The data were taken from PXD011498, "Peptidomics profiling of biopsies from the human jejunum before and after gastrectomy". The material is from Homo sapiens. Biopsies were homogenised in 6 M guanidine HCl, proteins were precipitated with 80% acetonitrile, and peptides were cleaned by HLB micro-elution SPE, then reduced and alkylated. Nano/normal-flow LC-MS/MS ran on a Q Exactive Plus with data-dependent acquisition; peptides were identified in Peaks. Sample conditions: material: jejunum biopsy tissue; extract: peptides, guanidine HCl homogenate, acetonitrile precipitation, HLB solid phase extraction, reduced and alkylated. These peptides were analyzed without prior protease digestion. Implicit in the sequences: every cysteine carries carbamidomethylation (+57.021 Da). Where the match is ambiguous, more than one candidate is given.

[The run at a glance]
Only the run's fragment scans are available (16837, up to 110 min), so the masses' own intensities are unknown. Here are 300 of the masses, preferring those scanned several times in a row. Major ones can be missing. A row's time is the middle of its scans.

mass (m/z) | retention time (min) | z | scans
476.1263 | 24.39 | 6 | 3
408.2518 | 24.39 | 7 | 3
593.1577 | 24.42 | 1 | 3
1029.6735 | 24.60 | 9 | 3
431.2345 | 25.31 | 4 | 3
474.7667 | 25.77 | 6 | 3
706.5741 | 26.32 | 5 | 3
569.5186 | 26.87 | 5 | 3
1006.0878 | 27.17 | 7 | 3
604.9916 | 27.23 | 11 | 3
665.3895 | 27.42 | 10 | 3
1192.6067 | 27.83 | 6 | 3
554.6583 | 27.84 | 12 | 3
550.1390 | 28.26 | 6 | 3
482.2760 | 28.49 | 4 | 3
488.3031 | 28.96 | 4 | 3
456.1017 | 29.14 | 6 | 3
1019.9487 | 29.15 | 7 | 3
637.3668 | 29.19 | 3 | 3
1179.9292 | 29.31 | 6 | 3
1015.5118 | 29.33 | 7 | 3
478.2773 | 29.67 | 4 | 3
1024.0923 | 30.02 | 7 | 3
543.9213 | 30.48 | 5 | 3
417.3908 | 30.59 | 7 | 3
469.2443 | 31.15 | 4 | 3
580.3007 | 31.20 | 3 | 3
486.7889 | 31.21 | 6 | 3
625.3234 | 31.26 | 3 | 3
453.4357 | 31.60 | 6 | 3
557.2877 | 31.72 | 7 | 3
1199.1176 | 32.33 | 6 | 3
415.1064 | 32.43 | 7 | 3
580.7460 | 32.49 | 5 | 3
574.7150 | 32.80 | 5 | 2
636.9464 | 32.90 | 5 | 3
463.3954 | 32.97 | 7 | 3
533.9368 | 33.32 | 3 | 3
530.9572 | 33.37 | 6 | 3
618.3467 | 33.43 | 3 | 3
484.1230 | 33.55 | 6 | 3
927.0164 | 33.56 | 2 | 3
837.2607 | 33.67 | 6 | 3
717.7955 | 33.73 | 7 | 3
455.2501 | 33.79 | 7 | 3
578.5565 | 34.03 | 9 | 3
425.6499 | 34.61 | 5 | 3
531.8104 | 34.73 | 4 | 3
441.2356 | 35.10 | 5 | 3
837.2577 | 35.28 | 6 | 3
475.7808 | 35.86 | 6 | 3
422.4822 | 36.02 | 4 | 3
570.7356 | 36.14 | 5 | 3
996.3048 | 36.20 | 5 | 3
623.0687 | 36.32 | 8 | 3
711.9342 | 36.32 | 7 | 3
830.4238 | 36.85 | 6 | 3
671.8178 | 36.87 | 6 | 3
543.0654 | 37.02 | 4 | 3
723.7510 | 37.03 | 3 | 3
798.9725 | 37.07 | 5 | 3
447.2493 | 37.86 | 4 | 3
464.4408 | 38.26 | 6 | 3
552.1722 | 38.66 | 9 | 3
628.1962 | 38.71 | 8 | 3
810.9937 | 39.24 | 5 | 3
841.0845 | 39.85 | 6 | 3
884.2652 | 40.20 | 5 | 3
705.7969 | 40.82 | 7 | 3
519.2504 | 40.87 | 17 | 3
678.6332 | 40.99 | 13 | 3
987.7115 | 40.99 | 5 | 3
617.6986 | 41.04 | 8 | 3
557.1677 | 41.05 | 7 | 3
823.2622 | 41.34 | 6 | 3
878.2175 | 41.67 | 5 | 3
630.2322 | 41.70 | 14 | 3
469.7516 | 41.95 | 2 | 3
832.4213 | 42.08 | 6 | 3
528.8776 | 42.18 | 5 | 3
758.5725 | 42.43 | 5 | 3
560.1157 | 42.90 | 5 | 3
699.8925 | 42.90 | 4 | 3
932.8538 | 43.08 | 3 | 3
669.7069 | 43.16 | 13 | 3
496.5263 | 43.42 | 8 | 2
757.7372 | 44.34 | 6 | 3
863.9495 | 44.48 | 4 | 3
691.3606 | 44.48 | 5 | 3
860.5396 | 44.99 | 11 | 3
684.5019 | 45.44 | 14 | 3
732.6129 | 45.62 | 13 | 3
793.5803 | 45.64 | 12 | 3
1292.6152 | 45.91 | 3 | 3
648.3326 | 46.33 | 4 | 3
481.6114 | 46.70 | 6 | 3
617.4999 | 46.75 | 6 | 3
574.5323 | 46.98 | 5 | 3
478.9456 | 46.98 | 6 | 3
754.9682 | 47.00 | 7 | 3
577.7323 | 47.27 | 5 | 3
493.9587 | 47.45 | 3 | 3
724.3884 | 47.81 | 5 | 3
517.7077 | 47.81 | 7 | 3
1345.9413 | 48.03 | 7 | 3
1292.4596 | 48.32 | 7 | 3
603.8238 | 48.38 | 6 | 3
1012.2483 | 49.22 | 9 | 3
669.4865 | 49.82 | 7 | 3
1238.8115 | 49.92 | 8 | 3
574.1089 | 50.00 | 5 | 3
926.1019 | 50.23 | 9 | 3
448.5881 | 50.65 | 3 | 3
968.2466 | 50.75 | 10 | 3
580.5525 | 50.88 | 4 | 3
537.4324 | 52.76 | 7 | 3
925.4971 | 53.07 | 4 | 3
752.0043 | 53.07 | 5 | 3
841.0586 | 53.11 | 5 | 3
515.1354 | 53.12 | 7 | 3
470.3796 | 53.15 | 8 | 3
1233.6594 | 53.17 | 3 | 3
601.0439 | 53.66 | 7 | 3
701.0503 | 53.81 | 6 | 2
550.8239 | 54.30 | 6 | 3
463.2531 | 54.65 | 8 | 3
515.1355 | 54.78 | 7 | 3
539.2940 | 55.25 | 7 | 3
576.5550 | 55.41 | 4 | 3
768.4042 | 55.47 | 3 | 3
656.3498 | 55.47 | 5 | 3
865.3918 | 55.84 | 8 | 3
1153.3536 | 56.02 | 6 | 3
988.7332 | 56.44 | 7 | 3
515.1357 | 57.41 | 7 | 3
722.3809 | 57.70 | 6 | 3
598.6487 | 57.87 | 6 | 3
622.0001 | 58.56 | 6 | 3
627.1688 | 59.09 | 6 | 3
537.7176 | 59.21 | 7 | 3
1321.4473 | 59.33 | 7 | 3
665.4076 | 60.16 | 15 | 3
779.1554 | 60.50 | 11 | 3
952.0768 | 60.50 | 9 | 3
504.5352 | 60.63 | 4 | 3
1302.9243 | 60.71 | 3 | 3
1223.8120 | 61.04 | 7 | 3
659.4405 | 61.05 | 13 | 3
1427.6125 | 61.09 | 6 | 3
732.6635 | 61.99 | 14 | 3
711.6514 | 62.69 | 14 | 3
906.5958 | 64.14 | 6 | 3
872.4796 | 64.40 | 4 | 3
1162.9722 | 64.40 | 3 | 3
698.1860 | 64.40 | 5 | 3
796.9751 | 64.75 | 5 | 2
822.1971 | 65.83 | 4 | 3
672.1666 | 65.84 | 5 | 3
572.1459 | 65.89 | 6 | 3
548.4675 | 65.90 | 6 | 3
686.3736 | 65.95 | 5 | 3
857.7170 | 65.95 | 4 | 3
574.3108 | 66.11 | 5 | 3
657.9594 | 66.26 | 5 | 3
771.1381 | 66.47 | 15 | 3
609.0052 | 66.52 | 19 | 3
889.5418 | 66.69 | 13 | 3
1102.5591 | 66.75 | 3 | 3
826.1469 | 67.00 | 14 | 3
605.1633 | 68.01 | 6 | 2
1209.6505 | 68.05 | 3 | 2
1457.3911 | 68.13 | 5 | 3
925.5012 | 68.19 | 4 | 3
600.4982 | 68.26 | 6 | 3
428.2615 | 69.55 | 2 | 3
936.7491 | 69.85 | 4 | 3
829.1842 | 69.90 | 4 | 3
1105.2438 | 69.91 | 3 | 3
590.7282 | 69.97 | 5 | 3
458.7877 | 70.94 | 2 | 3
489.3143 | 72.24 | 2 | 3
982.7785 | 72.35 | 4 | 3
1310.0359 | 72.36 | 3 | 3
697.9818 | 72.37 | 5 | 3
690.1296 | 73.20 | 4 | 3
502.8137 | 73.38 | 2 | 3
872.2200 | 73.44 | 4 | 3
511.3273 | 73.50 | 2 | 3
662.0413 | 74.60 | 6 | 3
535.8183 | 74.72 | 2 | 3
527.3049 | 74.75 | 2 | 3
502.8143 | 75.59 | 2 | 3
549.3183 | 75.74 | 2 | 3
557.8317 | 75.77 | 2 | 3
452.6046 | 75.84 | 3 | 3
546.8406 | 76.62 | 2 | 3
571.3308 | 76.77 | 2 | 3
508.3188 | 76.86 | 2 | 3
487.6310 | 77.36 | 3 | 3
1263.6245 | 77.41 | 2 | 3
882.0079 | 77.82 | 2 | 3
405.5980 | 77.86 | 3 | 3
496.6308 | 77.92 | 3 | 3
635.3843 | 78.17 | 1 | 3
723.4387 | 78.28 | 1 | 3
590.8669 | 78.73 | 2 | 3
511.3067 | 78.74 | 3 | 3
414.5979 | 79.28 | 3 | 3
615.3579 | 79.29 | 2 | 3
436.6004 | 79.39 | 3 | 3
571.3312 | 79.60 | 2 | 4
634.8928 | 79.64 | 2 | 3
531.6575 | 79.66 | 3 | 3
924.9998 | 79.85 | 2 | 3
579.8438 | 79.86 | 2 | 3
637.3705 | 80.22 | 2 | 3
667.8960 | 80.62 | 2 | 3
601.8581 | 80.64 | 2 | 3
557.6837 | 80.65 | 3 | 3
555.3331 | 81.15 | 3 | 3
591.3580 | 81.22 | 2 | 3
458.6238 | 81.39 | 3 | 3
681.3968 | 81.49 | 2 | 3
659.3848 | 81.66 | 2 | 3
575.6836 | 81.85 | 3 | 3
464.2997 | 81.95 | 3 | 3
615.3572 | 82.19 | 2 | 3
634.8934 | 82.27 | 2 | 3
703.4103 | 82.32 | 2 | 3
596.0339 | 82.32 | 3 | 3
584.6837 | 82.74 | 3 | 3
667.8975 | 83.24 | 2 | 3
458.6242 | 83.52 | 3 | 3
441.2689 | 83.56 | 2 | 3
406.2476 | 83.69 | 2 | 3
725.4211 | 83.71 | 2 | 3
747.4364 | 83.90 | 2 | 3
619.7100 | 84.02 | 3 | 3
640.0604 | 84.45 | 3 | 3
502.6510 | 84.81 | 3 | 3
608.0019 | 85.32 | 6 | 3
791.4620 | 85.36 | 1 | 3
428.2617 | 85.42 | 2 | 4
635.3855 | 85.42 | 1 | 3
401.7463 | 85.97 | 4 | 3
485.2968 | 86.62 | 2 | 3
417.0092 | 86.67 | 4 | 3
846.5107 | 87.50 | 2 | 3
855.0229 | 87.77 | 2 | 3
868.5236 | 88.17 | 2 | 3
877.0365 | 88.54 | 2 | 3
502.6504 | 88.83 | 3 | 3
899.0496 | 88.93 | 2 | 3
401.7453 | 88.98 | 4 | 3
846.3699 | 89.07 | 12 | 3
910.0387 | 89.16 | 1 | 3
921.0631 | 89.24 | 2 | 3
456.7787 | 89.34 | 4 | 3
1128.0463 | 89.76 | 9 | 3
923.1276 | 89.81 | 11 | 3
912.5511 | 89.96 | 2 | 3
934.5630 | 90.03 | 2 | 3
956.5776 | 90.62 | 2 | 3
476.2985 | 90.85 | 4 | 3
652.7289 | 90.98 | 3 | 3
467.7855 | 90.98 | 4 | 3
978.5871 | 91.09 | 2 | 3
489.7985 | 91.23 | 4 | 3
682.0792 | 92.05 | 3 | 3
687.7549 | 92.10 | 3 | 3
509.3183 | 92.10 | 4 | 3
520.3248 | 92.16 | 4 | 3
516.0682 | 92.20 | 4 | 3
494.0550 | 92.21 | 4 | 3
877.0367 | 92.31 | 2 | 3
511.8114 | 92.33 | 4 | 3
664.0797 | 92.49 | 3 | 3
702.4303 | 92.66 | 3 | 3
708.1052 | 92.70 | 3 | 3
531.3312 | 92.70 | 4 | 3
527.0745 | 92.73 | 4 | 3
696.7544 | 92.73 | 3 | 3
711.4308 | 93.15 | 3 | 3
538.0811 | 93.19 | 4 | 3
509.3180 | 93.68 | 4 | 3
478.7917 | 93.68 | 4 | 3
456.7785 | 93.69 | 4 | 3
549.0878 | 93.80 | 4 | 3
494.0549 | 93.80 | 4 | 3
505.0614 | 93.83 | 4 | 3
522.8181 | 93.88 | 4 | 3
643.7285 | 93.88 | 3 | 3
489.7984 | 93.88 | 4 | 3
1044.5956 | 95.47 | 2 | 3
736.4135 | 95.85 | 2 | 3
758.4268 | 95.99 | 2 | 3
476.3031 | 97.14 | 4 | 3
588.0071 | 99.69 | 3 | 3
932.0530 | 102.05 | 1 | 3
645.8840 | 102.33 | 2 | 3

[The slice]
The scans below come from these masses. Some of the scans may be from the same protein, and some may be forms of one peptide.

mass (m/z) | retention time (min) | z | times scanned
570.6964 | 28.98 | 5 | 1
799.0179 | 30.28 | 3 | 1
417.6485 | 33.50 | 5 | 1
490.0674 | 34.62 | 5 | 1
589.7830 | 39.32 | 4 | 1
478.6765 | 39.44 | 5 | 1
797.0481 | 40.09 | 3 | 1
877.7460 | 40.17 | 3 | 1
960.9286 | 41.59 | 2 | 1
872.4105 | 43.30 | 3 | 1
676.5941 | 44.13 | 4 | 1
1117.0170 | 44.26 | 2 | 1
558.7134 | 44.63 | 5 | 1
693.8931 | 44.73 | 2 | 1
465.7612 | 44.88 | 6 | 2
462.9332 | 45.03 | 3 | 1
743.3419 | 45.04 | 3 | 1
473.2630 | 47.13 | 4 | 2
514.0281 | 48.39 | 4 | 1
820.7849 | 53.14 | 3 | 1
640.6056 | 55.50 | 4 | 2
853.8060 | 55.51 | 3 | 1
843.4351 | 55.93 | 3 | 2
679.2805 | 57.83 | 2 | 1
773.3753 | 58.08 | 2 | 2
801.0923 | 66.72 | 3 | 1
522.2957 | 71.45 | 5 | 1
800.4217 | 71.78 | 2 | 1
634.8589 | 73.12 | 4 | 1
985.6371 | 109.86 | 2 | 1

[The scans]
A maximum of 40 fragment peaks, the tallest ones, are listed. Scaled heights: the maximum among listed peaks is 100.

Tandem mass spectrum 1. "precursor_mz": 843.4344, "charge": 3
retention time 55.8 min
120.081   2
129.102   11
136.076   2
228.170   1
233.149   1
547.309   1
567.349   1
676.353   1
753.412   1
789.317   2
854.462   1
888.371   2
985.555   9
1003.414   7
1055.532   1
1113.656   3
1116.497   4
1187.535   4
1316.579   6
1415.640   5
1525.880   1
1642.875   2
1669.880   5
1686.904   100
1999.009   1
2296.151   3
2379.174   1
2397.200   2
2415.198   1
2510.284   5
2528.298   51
Leading candidate: [Acetyl]-SREMQDVDLAEVKPLVEKGETI
Assignment confidence: very high, 99%
Source protein: Protein NDRG1 (NDRG1, Q92597)
Marked peaks: 233.149 is y2, 547.309 is y5, 567.349 is PLVEK internal, 676.353 is y6, 789.317 is b6, 985.555 is y9, 1003.414 is b8, 1055.532 is b18(2+), 1113.656 is y10, 1116.497 is b9, 1187.535 is b10, 1316.579 is b11, 1415.640 is b12, 1525.880 is y14, 2296.151 is b20, 2379.174 is b21-H2O, 2397.200 is b21, 2528.298 is precursor

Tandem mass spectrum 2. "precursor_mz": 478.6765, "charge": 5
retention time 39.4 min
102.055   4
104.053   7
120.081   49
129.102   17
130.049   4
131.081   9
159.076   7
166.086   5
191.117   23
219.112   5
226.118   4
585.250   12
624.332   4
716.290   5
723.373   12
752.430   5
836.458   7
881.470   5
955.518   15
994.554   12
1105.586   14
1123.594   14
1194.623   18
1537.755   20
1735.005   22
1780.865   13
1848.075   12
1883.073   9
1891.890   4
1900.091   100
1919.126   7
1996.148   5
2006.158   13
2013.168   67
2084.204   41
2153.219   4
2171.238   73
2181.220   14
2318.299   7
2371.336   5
Leading candidate: AFSALPRWKQQNLKKEKGLF
Assignment confidence: high, 90%
Source protein: Villin-1 (VIL1, P09327)
Marked peaks: 102.055 is immonium E, 120.081 is immonium F, 131.081 is SA-CO internal, 159.076 is SA internal, 166.086 is y1, 191.117 is a2, 219.112 is b2, 1883.073 is y15-NH3, 1900.091 is y15, 1996.148 is y16-NH3, 2013.168 is y16, 2084.204 is y17, 2153.219 is y18-H2O, 2171.238 is y18, 2318.299 is y19

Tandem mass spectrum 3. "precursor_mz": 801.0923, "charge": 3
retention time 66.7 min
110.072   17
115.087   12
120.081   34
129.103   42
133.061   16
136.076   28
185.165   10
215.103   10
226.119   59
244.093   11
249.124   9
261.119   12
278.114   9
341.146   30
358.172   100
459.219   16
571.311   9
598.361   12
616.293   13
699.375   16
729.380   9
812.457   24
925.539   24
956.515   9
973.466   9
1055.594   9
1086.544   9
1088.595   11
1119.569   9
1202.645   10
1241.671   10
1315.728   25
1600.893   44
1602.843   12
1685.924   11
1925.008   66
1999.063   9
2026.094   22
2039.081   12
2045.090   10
Leading candidate: [Acetyl]-ATLKDQLIYNLLKEEQTPQN
Assignment confidence: very high, 99%
Source protein: L-lactate dehydrogenase A chain (LDHA, P00338)
Marked peaks: 133.061 is y1, 136.076 is immonium Y, 215.103 is b2, 226.119 is PQ internal, 244.093 is y2-NH3, 261.119 is y2, 278.114 is YN internal, 341.146 is y3-NH3, 358.172 is y3, 459.219 is y4, 571.311 is b5, 699.375 is b6, 812.457 is b7, 925.539 is b8, 973.466 is y8, 1086.544 is y9, 1088.595 is b9, 1202.645 is b10, 1315.728 is b11, 2026.094 is b17-H2O

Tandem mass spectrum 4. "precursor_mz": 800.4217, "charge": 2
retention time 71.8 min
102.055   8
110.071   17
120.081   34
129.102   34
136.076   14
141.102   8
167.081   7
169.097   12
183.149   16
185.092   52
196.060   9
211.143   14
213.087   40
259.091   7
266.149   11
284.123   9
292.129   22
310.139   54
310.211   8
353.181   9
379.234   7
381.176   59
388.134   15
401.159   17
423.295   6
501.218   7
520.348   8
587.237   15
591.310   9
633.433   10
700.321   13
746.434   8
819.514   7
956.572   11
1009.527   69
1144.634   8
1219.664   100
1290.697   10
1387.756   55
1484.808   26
Leading candidate: DPPAPLPLVIWHGMG
Assignment confidence: very high, 99%
Source protein: Palmitoyl-protein thioesterase 1 (PPT1, P50897)
Marked peaks: 110.071 is immonium H, 141.102 is PA-CO internal, 169.097 is PA internal, 183.149 is PL-CO internal, 185.092 is a2, 211.143 is PL internal, 213.087 is b2, 266.149 is PPA internal, 292.129 is b3-H2O, 310.139 is b3, 310.211 is PLV internal, 353.181 is a4, 379.234 is PAPL internal, 381.176 is b4, 401.159 is y4, 423.295 is LPLV internal, 520.348 is PLPLV internal, 587.237 is y5, 591.310 is b6, 633.433 is PLPLVI internal, 700.321 is y6, 746.434 is PLVIWH internal, 1009.527 is y9, 1219.664 is y11, 1290.697 is y12, 1387.756 is y13, 1484.808 is y14

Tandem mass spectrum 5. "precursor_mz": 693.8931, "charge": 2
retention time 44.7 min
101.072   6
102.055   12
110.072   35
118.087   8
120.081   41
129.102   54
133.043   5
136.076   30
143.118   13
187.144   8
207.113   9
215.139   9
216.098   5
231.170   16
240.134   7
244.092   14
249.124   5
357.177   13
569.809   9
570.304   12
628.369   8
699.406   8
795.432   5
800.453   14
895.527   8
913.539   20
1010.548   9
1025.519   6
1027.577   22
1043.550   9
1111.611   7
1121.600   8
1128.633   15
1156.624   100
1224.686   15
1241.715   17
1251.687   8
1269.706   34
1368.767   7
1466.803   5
Leading candidate: KEKLEATINELV
Assignment confidence: very high, 99%
Source protein: Thioredoxin (TXN, P10599)
Marked peaks: 102.055 is immonium E, 118.087 is y1, 187.144 is TI-CO internal, 215.139 is TI internal, 216.098 is NE-CO internal, 231.170 is y2, 240.134 is b2-H2O, 244.092 is NE internal, 357.177 is INE internal, 569.809 is b10-H2O(2+), 628.369 is b5, 699.406 is b6, 800.453 is b7, 895.527 is b8-H2O, 913.539 is b8, 1010.548 is b9-NH3, 1027.577 is b9, 1128.633 is a10, 1156.624 is b10, 1241.715 is a11, 1251.687 is b11-H2O, 1269.706 is b11

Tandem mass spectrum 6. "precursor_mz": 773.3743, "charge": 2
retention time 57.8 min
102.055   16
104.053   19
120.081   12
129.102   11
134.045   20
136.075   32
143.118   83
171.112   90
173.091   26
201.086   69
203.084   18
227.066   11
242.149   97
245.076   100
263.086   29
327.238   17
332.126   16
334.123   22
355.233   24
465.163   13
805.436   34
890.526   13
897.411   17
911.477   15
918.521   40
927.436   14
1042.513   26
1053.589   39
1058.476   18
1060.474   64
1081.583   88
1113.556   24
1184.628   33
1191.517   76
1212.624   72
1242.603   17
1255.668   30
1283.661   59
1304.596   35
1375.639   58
Leading candidate: AVALMYRLYMAED
Assignment confidence: very high, 99%
Source protein: Cytochrome b5 (CYB5A, P00167)
Marked peaks: 102.055 is immonium E, 104.053 is immonium M, 134.045 is y1, 136.075 is immonium Y, 143.118 is a2, 171.112 is b2, 173.091 is AE-CO internal, 201.086 is AE internal, 203.084 is MA internal, 242.149 is b3, 245.076 is y2-H2O, 263.086 is y2, 327.238 is a4, 332.126 is MAE internal, 334.123 is y3, 355.233 is b4, 465.163 is y4, 805.436 is b7, 890.526 is a8, 897.411 is y7, 918.521 is b8, 1053.589 is a9, 1060.474 is y8, 1081.583 is b9, 1184.628 is a10, 1191.517 is y9, 1212.624 is b10, 1255.668 is a11, 1283.661 is b11, 1304.596 is y10, 1375.639 is y11

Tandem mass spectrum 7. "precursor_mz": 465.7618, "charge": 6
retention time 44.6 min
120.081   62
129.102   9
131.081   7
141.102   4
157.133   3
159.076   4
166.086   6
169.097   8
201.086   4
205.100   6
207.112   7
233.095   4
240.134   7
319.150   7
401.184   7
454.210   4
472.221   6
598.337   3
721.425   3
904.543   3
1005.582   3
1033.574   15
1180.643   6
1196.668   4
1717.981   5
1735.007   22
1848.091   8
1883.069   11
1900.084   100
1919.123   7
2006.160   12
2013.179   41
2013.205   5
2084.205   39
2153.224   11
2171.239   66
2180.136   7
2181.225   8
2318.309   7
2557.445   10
Compared with scan 2, the neutral mass is about 400.18 Da heavier. Shared peaks include scan 2's y1, y15, y16, y17, y18 and y19.
Leading candidate: MTPAAFSALPRWKQQNLKKEKGLF
Assignment confidence: high, 90%
Source protein: Villin-1 (VIL1, P09327)
Marked peaks: 120.081 is immonium F, 131.081 is SA-CO internal, 141.102 is PA-CO internal, 159.076 is SA internal, 166.086 is y1, 169.097 is PA internal, 205.100 is a2, 233.095 is b2, 240.134 is PAA internal, 401.184 is b4, 454.210 is b5-H2O, 472.221 is b5, 721.425 is y6, 1883.069 is y15-NH3, 1900.084 is y15, 2013.179 is y16, 2084.205 is y17, 2153.224 is y18-H2O, 2171.239 is y18, 2318.309 is y19, 2557.445 is y22

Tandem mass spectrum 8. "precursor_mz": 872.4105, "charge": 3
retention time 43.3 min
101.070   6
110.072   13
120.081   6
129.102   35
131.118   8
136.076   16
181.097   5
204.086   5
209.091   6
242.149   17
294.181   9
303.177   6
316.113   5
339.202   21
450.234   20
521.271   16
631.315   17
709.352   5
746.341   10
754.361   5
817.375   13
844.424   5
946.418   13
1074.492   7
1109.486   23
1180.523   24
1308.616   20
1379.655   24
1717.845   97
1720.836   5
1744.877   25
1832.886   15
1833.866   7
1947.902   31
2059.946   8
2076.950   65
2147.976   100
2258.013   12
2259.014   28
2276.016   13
Leading candidate: EPLQAEDDPLQAKAYEADAQEQR
Assignment confidence: very high, 99%
Source protein: Defensin-6 (DEFA6, Q01524)
Marked peaks: 101.070 is immonium Q, 136.076 is immonium Y, 209.091 is b2-H2O, 242.149 is LQ internal, 303.177 is y2, 316.113 is AED internal, 339.202 is PLQ internal, 450.234 is b4-H2O, 521.271 is b5-H2O, 631.315 is y5, 709.352 is b13-H2O(2+), 746.341 is y6, 754.361 is y13(2+), 817.375 is y7, 946.418 is y8, 1074.492 is y19(2+), 1109.486 is y9, 1180.523 is y10, 1308.616 is y11, 1379.655 is y12, 1717.845 is y15, 1832.886 is y16, 1947.902 is y17, 2076.950 is y18, 2147.976 is y19, 2258.013 is y20-H2O, 2259.014 is y20-NH3, 2276.016 is y20

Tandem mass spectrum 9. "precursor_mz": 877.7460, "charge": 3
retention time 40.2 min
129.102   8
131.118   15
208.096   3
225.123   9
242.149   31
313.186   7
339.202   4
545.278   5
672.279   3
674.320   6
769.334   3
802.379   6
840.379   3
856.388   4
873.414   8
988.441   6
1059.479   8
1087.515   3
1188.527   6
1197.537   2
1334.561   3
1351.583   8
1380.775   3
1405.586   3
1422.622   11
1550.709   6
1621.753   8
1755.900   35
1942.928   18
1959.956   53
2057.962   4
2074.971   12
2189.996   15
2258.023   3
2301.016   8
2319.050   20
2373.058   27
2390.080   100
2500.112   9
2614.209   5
Leading candidate: LQAEDDPLQAKAYEADAQEQRGAN
Assignment confidence: very high, 99%
Source protein: Defensin-6 (DEFA6, Q01524)
Marked peaks: 225.123 is b2-NH3, 242.149 is b2, 313.186 is b3, 339.202 is PLQ internal, 545.278 is y5, 672.279 is b6, 674.320 is y6, 769.334 is b7, 802.379 is y7, 856.388 is y8-NH3, 873.414 is y8, 988.441 is y9, 1059.479 is y10, 1188.527 is y11, 1334.561 is y12-NH3, 1351.583 is y12, 1405.586 is y13-NH3, 1422.622 is y13, 1550.709 is y14, 1621.753 is y15, 1942.928 is y18-NH3, 1959.956 is y18, 2057.962 is y19-NH3, 2074.971 is y19, 2189.996 is y20, 2301.016 is y21-H2O, 2319.050 is y21, 2373.058 is y22-NH3, 2390.080 is y22, 2500.112 is y23-H2O

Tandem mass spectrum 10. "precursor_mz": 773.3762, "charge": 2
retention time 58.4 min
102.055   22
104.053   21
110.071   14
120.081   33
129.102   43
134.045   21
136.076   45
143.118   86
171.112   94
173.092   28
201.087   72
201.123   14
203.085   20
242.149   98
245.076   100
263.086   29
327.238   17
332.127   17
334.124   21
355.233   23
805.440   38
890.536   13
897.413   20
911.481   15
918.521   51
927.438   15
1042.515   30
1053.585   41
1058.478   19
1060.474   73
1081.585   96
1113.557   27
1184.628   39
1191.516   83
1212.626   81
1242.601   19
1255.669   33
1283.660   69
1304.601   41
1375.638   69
Same precursor as scan 6. Recurring here: scan 6's y1, y2, y3, y7, y8, y9, y10 and y11.
Leading candidate: AVALMYRLYMAED
Assignment confidence: very high, 99%
Source protein: Cytochrome b5 (CYB5A, P00167)
Marked peaks: 102.055 is immonium E, 104.053 is immonium M, 134.045 is y1, 136.076 is immonium Y, 143.118 is a2, 171.112 is b2, 173.092 is AE-CO internal, 201.087 is AE internal, 203.085 is MA internal, 242.149 is b3, 245.076 is y2-H2O, 263.086 is y2, 327.238 is a4, 332.127 is MAE internal, 334.124 is y3, 355.233 is b4, 805.440 is b7, 897.413 is y7, 918.521 is b8, 1053.585 is a9, 1060.474 is y8, 1081.585 is b9, 1184.628 is a10, 1191.516 is y9, 1212.626 is b10, 1255.669 is a11, 1283.660 is b11, 1304.601 is y10, 1375.638 is y11

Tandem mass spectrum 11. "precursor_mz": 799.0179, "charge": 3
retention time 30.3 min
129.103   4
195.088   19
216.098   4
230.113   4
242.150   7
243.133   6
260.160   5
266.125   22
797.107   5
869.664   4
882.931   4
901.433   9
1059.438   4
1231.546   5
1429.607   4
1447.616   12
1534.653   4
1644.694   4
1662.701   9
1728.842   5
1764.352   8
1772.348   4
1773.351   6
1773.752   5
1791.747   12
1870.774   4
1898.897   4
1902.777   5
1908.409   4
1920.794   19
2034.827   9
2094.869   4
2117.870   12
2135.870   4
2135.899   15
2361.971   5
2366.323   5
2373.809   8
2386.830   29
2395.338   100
Leading candidate: GHAPGSSGHLSGADSESQEENTQL
Assignment confidence: high, 90%
Source protein: 1-phosphatidylinositol 4,5-bisphosphate phosphodiesterase beta-3 (PLCB3, Q01970)
Marked peaks: 195.088 is b2, 216.098 is SQ internal, 230.113 is TQ internal, 242.150 is y2-H2O, 243.133 is y2-NH3, 260.160 is y2, 266.125 is b3, 901.433 is b10, 1231.546 is b14, 1429.607 is b16-H2O, 1447.616 is b16, 1534.653 is b17, 1644.694 is b18-H2O, 1662.701 is b18, 1773.752 is b19-H2O, 1791.747 is b19, 1902.777 is b20-H2O, 1920.794 is b20, 2034.827 is b21, 2117.870 is b22-H2O, 2135.899 is b22

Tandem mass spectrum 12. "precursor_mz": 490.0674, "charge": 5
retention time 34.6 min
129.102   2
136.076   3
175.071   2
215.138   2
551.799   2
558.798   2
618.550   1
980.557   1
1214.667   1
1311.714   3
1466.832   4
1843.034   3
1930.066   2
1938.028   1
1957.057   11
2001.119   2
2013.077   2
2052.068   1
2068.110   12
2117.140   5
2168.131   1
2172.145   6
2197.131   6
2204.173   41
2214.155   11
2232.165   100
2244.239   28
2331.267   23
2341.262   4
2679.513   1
Leading candidate: DSSRASLTRVHRQAYARLYPV
Assignment confidence: high, 90%
Source protein: Large ribosomal subunit protein mL55 (MRPL55, Q7Z7F7)
Marked peaks: 136.076 is immonium Y, 175.071 is a2, 215.138 is y2, 1843.034 is y15, 1930.066 is y16, 2001.119 is y17, 2052.068 is b18-NH3, 2204.173 is a19, 2214.155 is b19-H2O, 2232.165 is b19, 2244.239 is y19, 2331.267 is y20

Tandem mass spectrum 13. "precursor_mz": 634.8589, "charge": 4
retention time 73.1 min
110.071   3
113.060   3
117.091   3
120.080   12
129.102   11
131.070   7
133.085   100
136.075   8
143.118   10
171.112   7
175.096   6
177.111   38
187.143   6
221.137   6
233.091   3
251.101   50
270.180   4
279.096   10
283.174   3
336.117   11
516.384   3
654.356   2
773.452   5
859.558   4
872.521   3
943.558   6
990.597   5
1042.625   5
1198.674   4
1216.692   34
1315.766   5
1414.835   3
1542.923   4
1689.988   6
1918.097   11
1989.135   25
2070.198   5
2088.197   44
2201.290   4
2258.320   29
Leading candidate: DYGIVADLFKVVPEMTEILKKK
Assignment confidence: very high, 99%
Source protein: Electron transfer flavoprotein subunit alpha, mitochondrial (ETFA, P13804)
Marked peaks: 120.080 is immonium F, 129.102 is y1-H2O, 136.075 is immonium Y, 143.118 is GI-CO internal, 171.112 is GI internal, 251.101 is a2, 270.180 is GIV internal, 279.096 is b2, 336.117 is b3, 516.384 is y4, 859.558 is y7, 990.597 is y8, 1198.674 is y10-H2O, 1216.692 is y10, 1315.766 is y11, 1414.835 is y12, 1542.923 is y13, 1689.988 is y14, 1918.097 is y16, 1989.135 is y17, 2070.198 is y18-H2O, 2088.197 is y18, 2201.290 is y19, 2258.320 is y20

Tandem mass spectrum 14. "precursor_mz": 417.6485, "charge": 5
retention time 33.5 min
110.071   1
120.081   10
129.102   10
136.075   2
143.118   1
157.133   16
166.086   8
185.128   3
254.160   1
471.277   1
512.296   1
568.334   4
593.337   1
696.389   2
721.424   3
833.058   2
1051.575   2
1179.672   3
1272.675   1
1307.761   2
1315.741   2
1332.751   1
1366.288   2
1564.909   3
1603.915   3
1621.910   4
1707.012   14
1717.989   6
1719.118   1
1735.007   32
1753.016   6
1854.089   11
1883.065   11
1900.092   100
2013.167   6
Relative to scan 2, this peptide measures about 305.14 Da lighter. Recurring here: that scan's y1, y15 and y16.
Leading candidate: ALPRWKQQNLKKEKGLF
Assignment confidence: high, 90%
Source protein: Villin-1 (VIL1, P09327)
Marked peaks: 120.081 is immonium F, 157.133 is a2, 166.086 is y1, 185.128 is b2, 254.160 is PR internal, 568.334 is PRWK internal, 593.337 is y5, 696.389 is PRWKQ internal, 721.424 is y6, 1315.741 is y11-NH3, 1332.751 is y11, 1603.915 is b13-NH3, 1883.065 is y15-NH3, 1900.092 is y15, 2013.167 is y16

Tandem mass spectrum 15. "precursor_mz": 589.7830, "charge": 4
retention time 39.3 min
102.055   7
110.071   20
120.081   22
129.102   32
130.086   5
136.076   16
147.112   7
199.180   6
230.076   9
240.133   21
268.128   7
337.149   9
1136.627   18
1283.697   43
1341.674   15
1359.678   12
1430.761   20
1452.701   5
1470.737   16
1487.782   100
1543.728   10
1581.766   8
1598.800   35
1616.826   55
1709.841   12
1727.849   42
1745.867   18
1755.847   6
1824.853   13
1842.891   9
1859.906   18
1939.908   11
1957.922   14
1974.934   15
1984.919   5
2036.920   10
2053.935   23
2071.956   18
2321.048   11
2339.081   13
Leading candidate: [Gln->pyro-Glu]-QGVNDNEEGFFSARGHRPLDK
Assignment confidence: very high, 99%
Source protein: Fibrinogen beta chain (FGB, P02675)
Marked peaks: 102.055 is immonium E, 110.071 is immonium H, 120.081 is immonium F, 129.102 is y1-H2O, 130.086 is y1-NH3, 147.112 is y1, 230.076 is ND internal, 240.133 is a3, 268.128 is b3, 1136.627 is y10, 1283.697 is y11, 1430.761 is y12, 1487.782 is y13, 1598.800 is y14-H2O, 1616.826 is y14, 1727.849 is y15-H2O, 1745.867 is y15, 1842.891 is y16-NH3, 1859.906 is y16, 1957.922 is y17-NH3, 1974.934 is y17, 2071.956 is y18-NH3

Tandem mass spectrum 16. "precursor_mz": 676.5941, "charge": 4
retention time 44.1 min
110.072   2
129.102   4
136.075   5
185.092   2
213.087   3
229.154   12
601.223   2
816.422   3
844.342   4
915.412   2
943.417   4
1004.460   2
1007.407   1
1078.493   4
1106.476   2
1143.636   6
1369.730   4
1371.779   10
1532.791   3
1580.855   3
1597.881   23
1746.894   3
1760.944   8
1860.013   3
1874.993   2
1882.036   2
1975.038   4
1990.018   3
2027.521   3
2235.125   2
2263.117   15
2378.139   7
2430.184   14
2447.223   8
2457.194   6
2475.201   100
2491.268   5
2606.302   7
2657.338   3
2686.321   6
Leading candidate: PDSWDKDVYPEPPRRTPVQPNPI
Assignment confidence: high, 90%
Source protein: NADH dehydrogenase [ubiquinone] 1 beta subcomplex subunit 10 (NDUFB10, O96000)
Marked peaks: 136.075 is immonium Y, 185.092 is a2, 213.087 is b2, 229.154 is y2, 601.223 is b5, 844.342 is b7, 943.417 is b8, 1106.476 is b9, 1371.779 is y12, 1580.855 is y14-NH3, 1597.881 is y14, 1760.944 is y15, 1860.013 is y16, 1975.038 is y17, 2457.194 is b21-H2O, 2475.201 is b21, 2491.268 is y21, 2606.302 is y22

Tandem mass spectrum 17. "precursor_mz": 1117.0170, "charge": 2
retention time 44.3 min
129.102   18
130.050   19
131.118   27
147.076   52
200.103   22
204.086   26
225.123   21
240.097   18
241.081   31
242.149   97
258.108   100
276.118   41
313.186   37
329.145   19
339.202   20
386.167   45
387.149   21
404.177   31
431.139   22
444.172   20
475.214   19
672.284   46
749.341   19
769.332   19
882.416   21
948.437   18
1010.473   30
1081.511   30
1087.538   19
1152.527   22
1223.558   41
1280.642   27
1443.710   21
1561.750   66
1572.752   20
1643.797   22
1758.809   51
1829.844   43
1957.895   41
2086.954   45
Against scan 9, this peptide measures about 398.20 Da lighter. The peaks in common include scan 9's b2, b3, b6 and b7. Shifted by that mass: scan 9's y5 to 147.076 (y1 here), y6 to 276.118 (y2 here), y7 to 404.177 (y3 here), y8 to 475.214 (y4 here), y14 to 1152.527 (y10 here).
Leading candidate: LQAEDDPLQAKAYEADAQEQ
Assignment confidence: very high, 99%
Source protein: Defensin-6 (DEFA6, Q01524)
Marked peaks: 130.050 is y1-NH3, 147.076 is y1, 200.103 is QA internal, 225.123 is b2-NH3, 242.149 is b2, 258.108 is y2-H2O, 276.118 is y2, 313.186 is b3, 329.145 is QAE internal, 339.202 is PLQ internal, 386.167 is y3-H2O, 387.149 is y3-NH3, 404.177 is y3, 431.139 is AEDD internal, 444.172 is QAED internal, 475.214 is y4, 672.284 is b6, 769.332 is b7, 882.416 is b8, 1010.473 is b9, 1081.511 is b10, 1152.527 is y10, 1223.558 is y11, 1280.642 is b12, 1443.710 is b13, 1561.750 is y14, 1572.752 is b14, 1643.797 is b15, 1758.809 is b16, 1829.844 is b17, 1957.895 is b18, 2086.954 is b19

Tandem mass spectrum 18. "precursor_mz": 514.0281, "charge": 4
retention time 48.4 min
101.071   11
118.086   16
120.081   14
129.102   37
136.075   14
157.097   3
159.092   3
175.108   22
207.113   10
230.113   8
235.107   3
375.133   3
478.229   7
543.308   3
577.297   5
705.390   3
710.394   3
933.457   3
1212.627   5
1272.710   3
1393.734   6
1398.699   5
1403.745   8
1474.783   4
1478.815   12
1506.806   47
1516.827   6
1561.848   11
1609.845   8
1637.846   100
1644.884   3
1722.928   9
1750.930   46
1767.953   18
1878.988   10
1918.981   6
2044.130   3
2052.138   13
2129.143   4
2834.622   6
Leading candidate: YAKDVKFGADARALMLQGV
Assignment confidence: very high, 99%
Source protein: 60 kDa heat shock protein, mitochondrial (HSPD1, P10809)
Marked peaks: 101.071 is immonium Q, 118.086 is y1, 120.081 is immonium F, 136.075 is immonium Y, 157.097 is y2-H2O, 175.108 is y2, 207.113 is a2, 235.107 is b2, 478.229 is b4, 577.297 is b5, 705.390 is b6, 1478.815 is a14, 1506.806 is b14, 1609.845 is a15, 1637.846 is b15, 1722.928 is a16, 1750.930 is b16, 1878.988 is b17, 1918.981 is b18-NH3

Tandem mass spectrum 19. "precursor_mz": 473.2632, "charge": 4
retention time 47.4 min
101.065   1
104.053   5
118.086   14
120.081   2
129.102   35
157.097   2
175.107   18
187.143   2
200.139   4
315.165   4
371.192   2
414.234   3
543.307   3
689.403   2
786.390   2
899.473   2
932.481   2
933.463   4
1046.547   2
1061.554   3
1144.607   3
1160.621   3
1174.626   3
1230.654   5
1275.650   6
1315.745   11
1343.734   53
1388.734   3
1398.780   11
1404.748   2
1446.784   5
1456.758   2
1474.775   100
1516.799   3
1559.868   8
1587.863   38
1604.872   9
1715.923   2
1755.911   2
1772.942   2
Against scan 18, this peptide measures about 163.06 Da lighter. The peaks in common include scan 18's y1 and y2. Shifted by that mass: scan 18's b4 to 315.165 (b3 here), b5 to 414.234 (b4 here), b14 to 1343.734 (b13 here), b15 to 1474.775 (b14 here), b16 to 1587.863 (b15 here).
Leading candidate: AKDVKFGADARALMLQGV
Assignment confidence: very high, 99%
Source protein: 60 kDa heat shock protein, mitochondrial (HSPD1, P10809)
Marked peaks: 104.053 is immonium M, 118.086 is y1, 120.081 is immonium F, 157.097 is y2-H2O, 175.107 is y2, 200.139 is b2, 315.165 is b3, 414.234 is b4, 689.403 is b6, 932.481 is b9, 1144.607 is y11, 1230.654 is b12, 1315.745 is a13, 1343.734 is b13, 1446.784 is a14, 1456.758 is b14-H2O, 1474.775 is b14, 1559.868 is a15, 1587.863 is b15, 1715.923 is b16, 1755.911 is b17-NH3, 1772.942 is b17

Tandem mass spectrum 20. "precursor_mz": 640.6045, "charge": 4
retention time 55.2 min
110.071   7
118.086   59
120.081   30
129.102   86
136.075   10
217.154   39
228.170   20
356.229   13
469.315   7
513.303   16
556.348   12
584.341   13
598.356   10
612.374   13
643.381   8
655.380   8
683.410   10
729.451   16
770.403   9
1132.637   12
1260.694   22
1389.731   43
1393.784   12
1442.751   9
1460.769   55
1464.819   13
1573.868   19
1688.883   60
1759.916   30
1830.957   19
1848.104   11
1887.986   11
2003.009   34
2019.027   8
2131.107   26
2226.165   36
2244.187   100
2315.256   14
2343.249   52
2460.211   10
Leading candidate: VKQIESKTAFQEALDAAGDKLVVV
Assignment confidence: very high, 98%
Source protein: Thioredoxin (TXN, P10599)
Marked peaks: 118.086 is y1, 120.081 is immonium F, 217.154 is y2, 228.170 is b2, 356.229 is b3, 469.315 is b4, 598.356 is b5, 729.451 is y7, 1132.637 is b10, 1260.694 is b11, 1389.731 is b12, 1442.751 is b13-H2O, 1460.769 is b13, 1573.868 is b14, 1688.883 is b15, 1759.916 is b16, 1830.957 is b17, 1887.986 is b18, 2003.009 is b19, 2131.107 is b20, 2226.165 is b21-H2O, 2244.187 is b21, 2315.256 is a22, 2343.249 is b22

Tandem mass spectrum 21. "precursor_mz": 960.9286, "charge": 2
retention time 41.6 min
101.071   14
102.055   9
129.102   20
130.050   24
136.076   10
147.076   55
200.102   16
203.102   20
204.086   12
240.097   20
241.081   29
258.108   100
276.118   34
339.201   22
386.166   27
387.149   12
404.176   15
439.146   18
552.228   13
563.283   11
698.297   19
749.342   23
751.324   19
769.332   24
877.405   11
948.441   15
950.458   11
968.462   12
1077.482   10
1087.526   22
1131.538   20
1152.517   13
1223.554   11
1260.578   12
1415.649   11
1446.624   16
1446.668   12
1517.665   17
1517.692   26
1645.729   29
Against scan 17, the neutral mass is about 312.18 Da lighter. The peaks in common include that scan's y1, y2, y3, y10 and y11. Moved by the same mass: that scan's b9 to 698.297 (b6 here), b10 to 769.332 (b7 here), b12 to 968.462 (b9 here), b13 to 1131.538 (b10 here), b14 to 1260.578 (b11 here).
Leading candidate: EDDPLQAKAYEADAQEQ
Assignment confidence: very high, 99%
Source protein: Defensin-6 (DEFA6, Q01524)
Marked peaks: 101.071 is immonium Q, 102.055 is a1, 130.050 is y1-NH3, 136.076 is immonium Y, 147.076 is y1, 200.102 is QA internal, 258.108 is y2-H2O, 276.118 is y2, 339.201 is PLQ internal, 386.166 is y3-H2O, 387.149 is y3-NH3, 404.176 is y3, 439.146 is b4-H2O, 552.228 is b5-H2O, 698.297 is b6, 751.324 is b7-H2O, 769.332 is b7, 950.458 is b9-H2O, 968.462 is b9, 1131.538 is b10, 1152.517 is y10, 1223.554 is y11, 1260.578 is b11, 1446.624 is b13, 1446.668 is y13-H2O, 1517.665 is b14, 1645.729 is b15

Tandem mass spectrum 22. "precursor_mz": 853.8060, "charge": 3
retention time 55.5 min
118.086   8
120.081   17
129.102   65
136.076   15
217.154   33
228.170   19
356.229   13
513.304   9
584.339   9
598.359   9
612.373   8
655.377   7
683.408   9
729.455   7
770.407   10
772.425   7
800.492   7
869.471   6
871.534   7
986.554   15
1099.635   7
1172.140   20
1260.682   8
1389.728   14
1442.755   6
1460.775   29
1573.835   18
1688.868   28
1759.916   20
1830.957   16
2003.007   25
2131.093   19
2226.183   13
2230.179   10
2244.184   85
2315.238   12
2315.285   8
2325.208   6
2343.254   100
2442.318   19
Same neutral mass as scan 20, at another charge and at about the same time. The peaks in common include scan 20's b17, b19, b20, b21, b22, y1, y2 and y7.
Leading candidate: VKQIESKTAFQEALDAAGDKLVVV
Assignment confidence: very high, 98%
Source protein: Thioredoxin (TXN, P10599)
Marked peaks: 118.086 is y1, 120.081 is immonium F, 217.154 is y2, 228.170 is b2, 356.229 is b3, 598.359 is b5, 729.455 is y7, 800.492 is y8, 871.534 is y9, 986.554 is y10, 1099.635 is y11, 1172.140 is b22(2+), 1260.682 is b11, 1389.728 is b12, 1442.755 is b13-H2O, 1460.775 is b13, 1573.835 is b14, 1688.868 is b15, 1759.916 is b16, 1830.957 is b17, 2003.007 is b19, 2131.093 is b20, 2226.183 is b21-H2O, 2244.184 is b21, 2315.238 is y22-NH3, 2325.208 is b22-H2O, 2343.254 is b22, 2442.318 is b23

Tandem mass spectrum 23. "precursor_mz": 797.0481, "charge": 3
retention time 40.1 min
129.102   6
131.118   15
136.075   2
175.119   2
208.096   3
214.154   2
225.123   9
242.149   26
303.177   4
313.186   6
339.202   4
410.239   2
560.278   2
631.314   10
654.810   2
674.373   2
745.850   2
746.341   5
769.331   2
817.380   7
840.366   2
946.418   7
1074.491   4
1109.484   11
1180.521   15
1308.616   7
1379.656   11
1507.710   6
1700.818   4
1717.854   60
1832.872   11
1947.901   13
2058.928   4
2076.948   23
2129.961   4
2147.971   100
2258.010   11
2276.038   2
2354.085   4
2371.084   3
Against scan 17, this peptide measures about 156.10 Da heavier. The peaks in common include that scan's b2, b3 and b7. Shifted by that mass: scan 17's y1 to 303.177 (y2 here), y3 to 560.278 (y4 here), y4 to 631.314 (y5 here), y10 to 1308.616 (y11 here), y11 to 1379.656 (y12 here).
Leading candidate: LQAEDDPLQAKAYEADAQEQR
Assignment confidence: very high, 99%
Source protein: Defensin-6 (DEFA6, Q01524)
Marked peaks: 136.075 is immonium Y, 175.119 is y1, 214.154 is a2, 225.123 is b2-NH3, 242.149 is b2, 303.177 is y2, 313.186 is b3, 339.202 is PLQ internal, 410.239 is PLQA internal, 560.278 is y4, 631.314 is y5, 654.810 is y11(2+), 745.850 is y13-NH3(2+), 746.341 is y6, 769.331 is b7, 817.380 is y7, 946.418 is y8, 1074.491 is y19(2+), 1109.484 is y9, 1180.521 is y10, 1308.616 is y11, 1379.656 is y12, 1507.710 is y13, 1700.818 is y15-NH3, 1717.854 is y15, 1832.872 is y16, 1947.901 is y17, 2058.928 is y18-H2O, 2076.948 is y18, 2129.961 is y19-H2O, 2147.971 is y19, 2258.010 is y20-H2O, 2276.038 is y20

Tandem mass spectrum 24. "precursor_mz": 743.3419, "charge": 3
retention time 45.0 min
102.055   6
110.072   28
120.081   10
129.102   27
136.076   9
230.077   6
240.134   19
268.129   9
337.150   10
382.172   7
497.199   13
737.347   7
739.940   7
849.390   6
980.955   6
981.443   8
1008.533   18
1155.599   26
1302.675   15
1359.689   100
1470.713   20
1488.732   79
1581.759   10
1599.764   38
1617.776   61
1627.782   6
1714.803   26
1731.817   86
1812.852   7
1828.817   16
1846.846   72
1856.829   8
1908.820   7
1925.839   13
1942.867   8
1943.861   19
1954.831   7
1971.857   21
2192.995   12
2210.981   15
Against scan 15, this peptide measures about 128.10 Da lighter. Recurring here: that scan's b3. Shifted by that mass: scan 15's y10 to 1008.533 (y9 here), y11 to 1155.599 (y10 here), y12 to 1302.675 (y11 here), y13 to 1359.689 (y12 here), y14 to 1488.732 (y13 here).
Leading candidate: [Gln->pyro-Glu]-QGVNDNEEGFFSARGHRPLD
Assignment confidence: high, 90%
Source protein: Fibrinogen beta chain (FGB, P02675)
Marked peaks: 102.055 is immonium E, 110.072 is immonium H, 120.081 is immonium F, 230.077 is ND internal, 240.134 is a3, 268.129 is b3, 382.172 is b4, 497.199 is b5, 980.955 is y17(2+), 1008.533 is y9, 1155.599 is y10, 1302.675 is y11, 1359.689 is y12, 1470.713 is y13-H2O, 1488.732 is y13, 1599.764 is y14-H2O, 1617.776 is y14, 1714.803 is y15-NH3, 1731.817 is y15, 1846.846 is y16, 1942.867 is y17-H2O, 1943.861 is y17-NH3

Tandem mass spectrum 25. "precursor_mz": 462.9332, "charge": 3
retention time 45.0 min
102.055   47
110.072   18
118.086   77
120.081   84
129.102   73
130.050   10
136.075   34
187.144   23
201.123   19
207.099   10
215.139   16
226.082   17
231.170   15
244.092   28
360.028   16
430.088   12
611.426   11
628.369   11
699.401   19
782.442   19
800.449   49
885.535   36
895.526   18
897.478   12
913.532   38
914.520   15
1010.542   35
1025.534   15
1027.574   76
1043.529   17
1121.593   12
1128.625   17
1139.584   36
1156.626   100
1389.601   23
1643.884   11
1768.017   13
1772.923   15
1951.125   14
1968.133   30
Same neutral mass as scan 5, in a different charge state and at about the same time. Recurring here: that scan's b5, b6, b7, b8, b9, b10, y1 and y2.
Leading candidate: KEKLEATINELV
Assignment confidence: very high, 99%
Source protein: Thioredoxin (TXN, P10599)
Marked peaks: 102.055 is immonium E, 118.086 is y1, 187.144 is TI-CO internal, 215.139 is TI internal, 226.082 is NE-H2O internal, 231.170 is y2, 244.092 is NE internal, 628.369 is b5, 699.401 is b6, 782.442 is b7-H2O, 800.449 is b7, 885.535 is a8, 895.526 is b8-H2O, 913.532 is b8, 1010.542 is b9-NH3, 1027.574 is b9, 1128.625 is a10, 1139.584 is b10-NH3, 1156.626 is b10

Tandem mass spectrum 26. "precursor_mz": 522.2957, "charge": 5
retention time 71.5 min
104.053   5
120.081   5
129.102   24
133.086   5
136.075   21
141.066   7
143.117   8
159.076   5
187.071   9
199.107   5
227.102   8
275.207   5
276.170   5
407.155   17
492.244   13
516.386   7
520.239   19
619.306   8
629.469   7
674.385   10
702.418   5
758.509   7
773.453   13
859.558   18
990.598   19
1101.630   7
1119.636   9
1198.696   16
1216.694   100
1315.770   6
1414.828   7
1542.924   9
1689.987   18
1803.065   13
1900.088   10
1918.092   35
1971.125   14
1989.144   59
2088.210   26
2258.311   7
Relative to scan 13, the neutral mass is about 71.04 Da heavier. Recurring here: scan 13's y11, y12, y13, y14, y16, y17, y18 and y20. Moved by the same mass: that scan's b3 to 407.155 (b4 here).
Leading candidate: ADYGIVADLFKVVPEMTEILKKK
Assignment confidence: very high, 99%
Source protein: Electron transfer flavoprotein subunit alpha, mitochondrial (ETFA, P13804)
Marked peaks: 104.053 is immonium M, 120.081 is immonium F, 129.102 is y1-H2O, 136.075 is immonium Y, 159.076 is a2, 187.071 is b2, 199.107 is PE-CO internal, 227.102 is PE internal, 275.207 is y2, 276.170 is FK internal, 407.155 is b4, 492.244 is a5, 516.386 is y4, 520.239 is b5, 619.306 is b6, 629.469 is y5, 758.509 is y6, 859.558 is y7, 990.598 is y8, 1101.630 is y9-H2O, 1119.636 is y9, 1216.694 is y10, 1315.770 is y11, 1414.828 is y12, 1542.924 is y13, 1689.987 is y14, 1803.065 is y15, 1900.088 is y16-H2O, 1918.092 is y16, 1971.125 is y17-H2O, 1989.144 is y17, 2088.210 is y18, 2258.311 is y20

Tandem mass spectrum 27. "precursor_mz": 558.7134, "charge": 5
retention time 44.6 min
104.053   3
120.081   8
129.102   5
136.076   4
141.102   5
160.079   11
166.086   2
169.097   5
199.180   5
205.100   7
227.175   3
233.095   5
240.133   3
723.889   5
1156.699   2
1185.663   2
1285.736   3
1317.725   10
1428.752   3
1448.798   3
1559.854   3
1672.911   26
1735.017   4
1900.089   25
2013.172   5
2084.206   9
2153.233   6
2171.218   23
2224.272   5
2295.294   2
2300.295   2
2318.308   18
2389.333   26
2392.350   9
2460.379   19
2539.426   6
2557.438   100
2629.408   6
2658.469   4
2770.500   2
Same neutral mass as scan 7, in a different charge state and at about the same time. The peaks in common include scan 7's b2, y1, y15, y16, y17, y19 and y22.
Leading candidate: MTPAAFSALPRWKQQNLKKEKGLF
Assignment confidence: high, 90%
Source protein: Villin-1 (VIL1, P09327)
Marked peaks: 104.053 is immonium M, 120.081 is immonium F, 141.102 is PA-CO internal, 166.086 is y1, 169.097 is PA internal, 205.100 is a2, 233.095 is b2, 240.133 is PAA internal, 1900.089 is y15, 2013.172 is y16, 2084.206 is y17, 2153.233 is y18-H2O, 2300.295 is y19-H2O, 2318.308 is y19, 2389.333 is y20, 2460.379 is y21, 2539.426 is y22-H2O, 2557.438 is y22, 2658.469 is y23

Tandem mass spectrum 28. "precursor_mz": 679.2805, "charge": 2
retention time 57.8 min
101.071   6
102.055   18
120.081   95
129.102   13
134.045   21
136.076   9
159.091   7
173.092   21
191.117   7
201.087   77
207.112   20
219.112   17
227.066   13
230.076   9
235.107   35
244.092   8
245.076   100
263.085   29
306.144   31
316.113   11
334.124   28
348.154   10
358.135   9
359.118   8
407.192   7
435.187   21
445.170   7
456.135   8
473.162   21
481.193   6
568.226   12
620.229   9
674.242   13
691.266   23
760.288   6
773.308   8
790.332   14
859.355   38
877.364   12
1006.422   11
Leading candidate: NDQDFAVSFAED
Assignment confidence: very high, 99%
Source protein: Defensin-6 (DEFA6, Q01524)
Marked peaks: 101.071 is immonium Q, 102.055 is immonium E, 120.081 is immonium F, 134.045 is y1, 173.092 is AE-CO internal, 191.117 is FA-CO internal, 201.087 is AE internal, 207.112 is SF-CO internal, 219.112 is FA internal, 230.076 is b2, 235.107 is SF internal, 244.092 is DQ internal, 245.076 is y2-H2O, 263.085 is y2, 306.144 is SFA internal, 316.113 is y3-H2O, 334.124 is y3, 348.154 is FAE internal, 358.135 is b3, 359.118 is DQD internal, 435.187 is SFAE internal, 445.170 is a4, 456.135 is b4-NH3, 473.162 is b4, 481.193 is y4, 568.226 is y5, 620.229 is b5, 674.242 is b6-NH3, 691.266 is b6, 773.308 is b7-NH3, 790.332 is b7, 859.355 is b8-H2O, 877.364 is b8, 1006.422 is b9-H2O

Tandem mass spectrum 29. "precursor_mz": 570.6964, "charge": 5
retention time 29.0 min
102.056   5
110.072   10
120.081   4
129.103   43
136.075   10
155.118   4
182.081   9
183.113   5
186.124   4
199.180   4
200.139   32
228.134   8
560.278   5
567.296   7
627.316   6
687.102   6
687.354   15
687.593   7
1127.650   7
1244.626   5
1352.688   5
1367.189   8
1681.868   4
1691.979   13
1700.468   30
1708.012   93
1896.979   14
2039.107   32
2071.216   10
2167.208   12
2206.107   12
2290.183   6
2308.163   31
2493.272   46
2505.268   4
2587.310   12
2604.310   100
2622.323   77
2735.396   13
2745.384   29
Leading candidate: NLEGKTFYSKKDRPLCKSHAFSHV
Assignment confidence: high, 90%
Source protein: PDZ and LIM domain protein 7 (PDLIM7, Q9NR12)
Marked peaks: 102.056 is immonium E, 110.072 is immonium H, 120.081 is immonium F, 136.075 is immonium Y, 186.124 is GK internal, 200.139 is a2, 228.134 is b2, 560.278 is y5, 567.296 is precursor-NH3(5+), 687.354 is y17(3+), 1681.868 is y14, 1896.979 is y16, 2290.183 is b19, 2308.163 is y19, 2493.272 is y21, 2604.310 is y22-H2O, 2622.323 is y22, 2735.396 is y23

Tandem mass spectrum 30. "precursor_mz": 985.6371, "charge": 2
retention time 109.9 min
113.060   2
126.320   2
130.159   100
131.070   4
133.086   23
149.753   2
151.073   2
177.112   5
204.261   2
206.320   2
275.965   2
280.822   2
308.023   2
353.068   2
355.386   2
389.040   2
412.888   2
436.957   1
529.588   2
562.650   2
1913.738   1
Leading candidate: none found

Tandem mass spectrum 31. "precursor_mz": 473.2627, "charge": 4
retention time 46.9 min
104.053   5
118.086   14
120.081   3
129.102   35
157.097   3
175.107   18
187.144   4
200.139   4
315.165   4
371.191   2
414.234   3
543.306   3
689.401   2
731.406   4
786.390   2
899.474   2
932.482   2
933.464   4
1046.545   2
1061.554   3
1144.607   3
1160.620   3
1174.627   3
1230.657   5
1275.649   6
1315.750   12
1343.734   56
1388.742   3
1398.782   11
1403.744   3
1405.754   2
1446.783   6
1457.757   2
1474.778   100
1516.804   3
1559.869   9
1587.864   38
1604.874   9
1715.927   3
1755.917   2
The same precursor as scan 19. Shared peaks include scan 19's b12, b13, b14, b15, b16, y1, y2 and y11.
Leading candidate: AKDVKFGADARALMLQGV
Assignment confidence: very high, 99%
Source protein: 60 kDa heat shock protein, mitochondrial (HSPD1, P10809)
Marked peaks: 104.053 is immonium M, 118.086 is y1, 120.081 is immonium F, 157.097 is y2-H2O, 175.107 is y2, 200.139 is b2, 315.165 is b3, 414.234 is b4, 689.401 is b6, 731.406 is y7, 932.482 is b9, 1144.607 is y11, 1230.657 is b12, 1315.750 is a13, 1343.734 is b13, 1446.783 is a14, 1457.757 is b14-NH3, 1474.778 is b14, 1559.869 is a15, 1587.864 is b15, 1715.927 is b16, 1755.917 is b17-NH3

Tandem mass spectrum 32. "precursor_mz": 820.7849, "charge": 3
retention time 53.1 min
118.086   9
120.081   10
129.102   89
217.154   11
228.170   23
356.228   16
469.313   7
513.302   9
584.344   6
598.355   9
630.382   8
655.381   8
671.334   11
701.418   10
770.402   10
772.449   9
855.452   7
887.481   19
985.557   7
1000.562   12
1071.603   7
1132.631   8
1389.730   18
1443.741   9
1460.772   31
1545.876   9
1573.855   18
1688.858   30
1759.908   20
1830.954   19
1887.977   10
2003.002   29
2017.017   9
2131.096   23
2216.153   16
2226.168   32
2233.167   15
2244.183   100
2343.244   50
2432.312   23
Compared with scan 20, the neutral mass is about 99.06 Da lighter. The peaks in common include that scan's b17, b18, b19, b20, b21, b22, y1 and y2. Moved by the same mass: that scan's y7 to 630.382 (y6 here).
Leading candidate: VKQIESKTAFQEALDAAGDKLVV
Assignment confidence: very high, 98%
Source protein: Thioredoxin (TXN, P10599)
Marked peaks: 118.086 is y1, 120.081 is immonium F, 217.154 is y2, 228.170 is b2, 356.228 is b3, 469.313 is b4, 598.355 is b5, 630.382 is y6, 701.418 is y7, 772.449 is y8, 887.481 is y9, 985.557 is b9, 1000.562 is y10, 1071.603 is y11, 1132.631 is b10, 1389.730 is b12, 1443.741 is b13-NH3, 1460.772 is b13, 1573.855 is b14, 1759.908 is b16, 1830.954 is b17, 1887.977 is b18, 2003.002 is b19, 2131.096 is b20, 2216.153 is y21-NH3, 2226.168 is b21-H2O, 2233.167 is y21, 2244.183 is b21, 2343.244 is b22

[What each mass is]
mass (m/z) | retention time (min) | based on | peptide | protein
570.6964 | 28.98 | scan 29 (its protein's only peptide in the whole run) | NLEGKTFYSKKDRPLCKSHAFSHV | PDLIM7 (rests on one peptide)
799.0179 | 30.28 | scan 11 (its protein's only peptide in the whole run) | GHAPGSSGHLSGADSESQEENTQL | PLCB3 (rests on one peptide)
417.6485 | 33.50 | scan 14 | ALPRWKQQNLKKEKGLF | VIL1
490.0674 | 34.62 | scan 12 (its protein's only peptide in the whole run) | DSSRASLTRVHRQAYARLYPV | MRPL55 (rests on one peptide)
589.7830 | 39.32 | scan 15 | [Gln->pyro-Glu]-QGVNDNEEGFFSARGHRPLDK | FGB
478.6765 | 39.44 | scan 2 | AFSALPRWKQQNLKKEKGLF | VIL1
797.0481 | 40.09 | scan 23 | LQAEDDPLQAKAYEADAQEQR | DEFA6
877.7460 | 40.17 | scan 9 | LQAEDDPLQAKAYEADAQEQRGAN | DEFA6
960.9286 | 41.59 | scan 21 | EDDPLQAKAYEADAQEQ | DEFA6
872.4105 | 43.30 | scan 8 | EPLQAEDDPLQAKAYEADAQEQR | DEFA6
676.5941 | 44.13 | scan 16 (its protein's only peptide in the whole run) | PDSWDKDVYPEPPRRTPVQPNPI | NDUFB10 (rests on one peptide)
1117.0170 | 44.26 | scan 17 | LQAEDDPLQAKAYEADAQEQ | DEFA6
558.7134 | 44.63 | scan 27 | MTPAAFSALPRWKQQNLKKEKGLF | VIL1
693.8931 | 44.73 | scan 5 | KEKLEATINELV | TXN
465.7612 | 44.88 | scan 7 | MTPAAFSALPRWKQQNLKKEKGLF | VIL1
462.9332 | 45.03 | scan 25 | KEKLEATINELV | TXN
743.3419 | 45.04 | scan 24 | [Gln->pyro-Glu]-QGVNDNEEGFFSARGHRPLD | FGB
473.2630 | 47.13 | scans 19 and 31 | AKDVKFGADARALMLQGV | HSPD1
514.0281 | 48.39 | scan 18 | YAKDVKFGADARALMLQGV | HSPD1
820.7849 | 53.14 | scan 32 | VKQIESKTAFQEALDAAGDKLVV | TXN
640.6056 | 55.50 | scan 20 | VKQIESKTAFQEALDAAGDKLVVV | TXN
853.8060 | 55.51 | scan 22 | VKQIESKTAFQEALDAAGDKLVVV | TXN
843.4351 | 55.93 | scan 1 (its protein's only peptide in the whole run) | [Acetyl]-SREMQDVDLAEVKPLVEKGETI | NDRG1 (rests on one peptide)
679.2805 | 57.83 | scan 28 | NDQDFAVSFAED | DEFA6
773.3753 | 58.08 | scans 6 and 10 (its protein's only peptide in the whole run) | AVALMYRLYMAED | CYB5A (rests on one peptide)
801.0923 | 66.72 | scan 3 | [Acetyl]-ATLKDQLIYNLLKEEQTPQN | LDHA
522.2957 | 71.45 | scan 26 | ADYGIVADLFKVVPEMTEILKKK | ETFA
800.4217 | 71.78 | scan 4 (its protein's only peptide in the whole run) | DPPAPLPLVIWHGMG | PPT1 (rests on one peptide)
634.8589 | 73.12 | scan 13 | DYGIVADLFKVVPEMTEILKKK | ETFA
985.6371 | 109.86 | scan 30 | unlabelled | -

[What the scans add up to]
- Scans 2, 7, 14 and 27: 3 peptides of Villin-1 (VIL1, P09327). These scans cover residues 804-827 of its 827 residues.
- Scans 5, 20, 22, 25 and 32: 3 peptides of Thioredoxin (TXN, P10599). These scans cover residues 2-25 and 94-105 of its 105 residues.
- Scans 8, 9, 17, 21, 23 and 28: 6 peptides of Defensin-6 (DEFA6, Q01524). These scans cover residues 20-56 of its 100 residues.
- Scans 13 and 26: 2 peptides of Electron transfer flavoprotein subunit alpha, mitochondrial (ETFA, P13804). These scans cover residues 311-333 of its 333 residues.
- Scans 15 and 24: 2 peptides of Fibrinogen beta chain (FGB, P02675). These scans cover residues 31-51 of its 491 residues.
- Scans 18, 19 and 31: 2 peptides of 60 kDa heat shock protein, mitochondrial (HSPD1, P10809). These scans cover residues 26-44 of its 573 residues.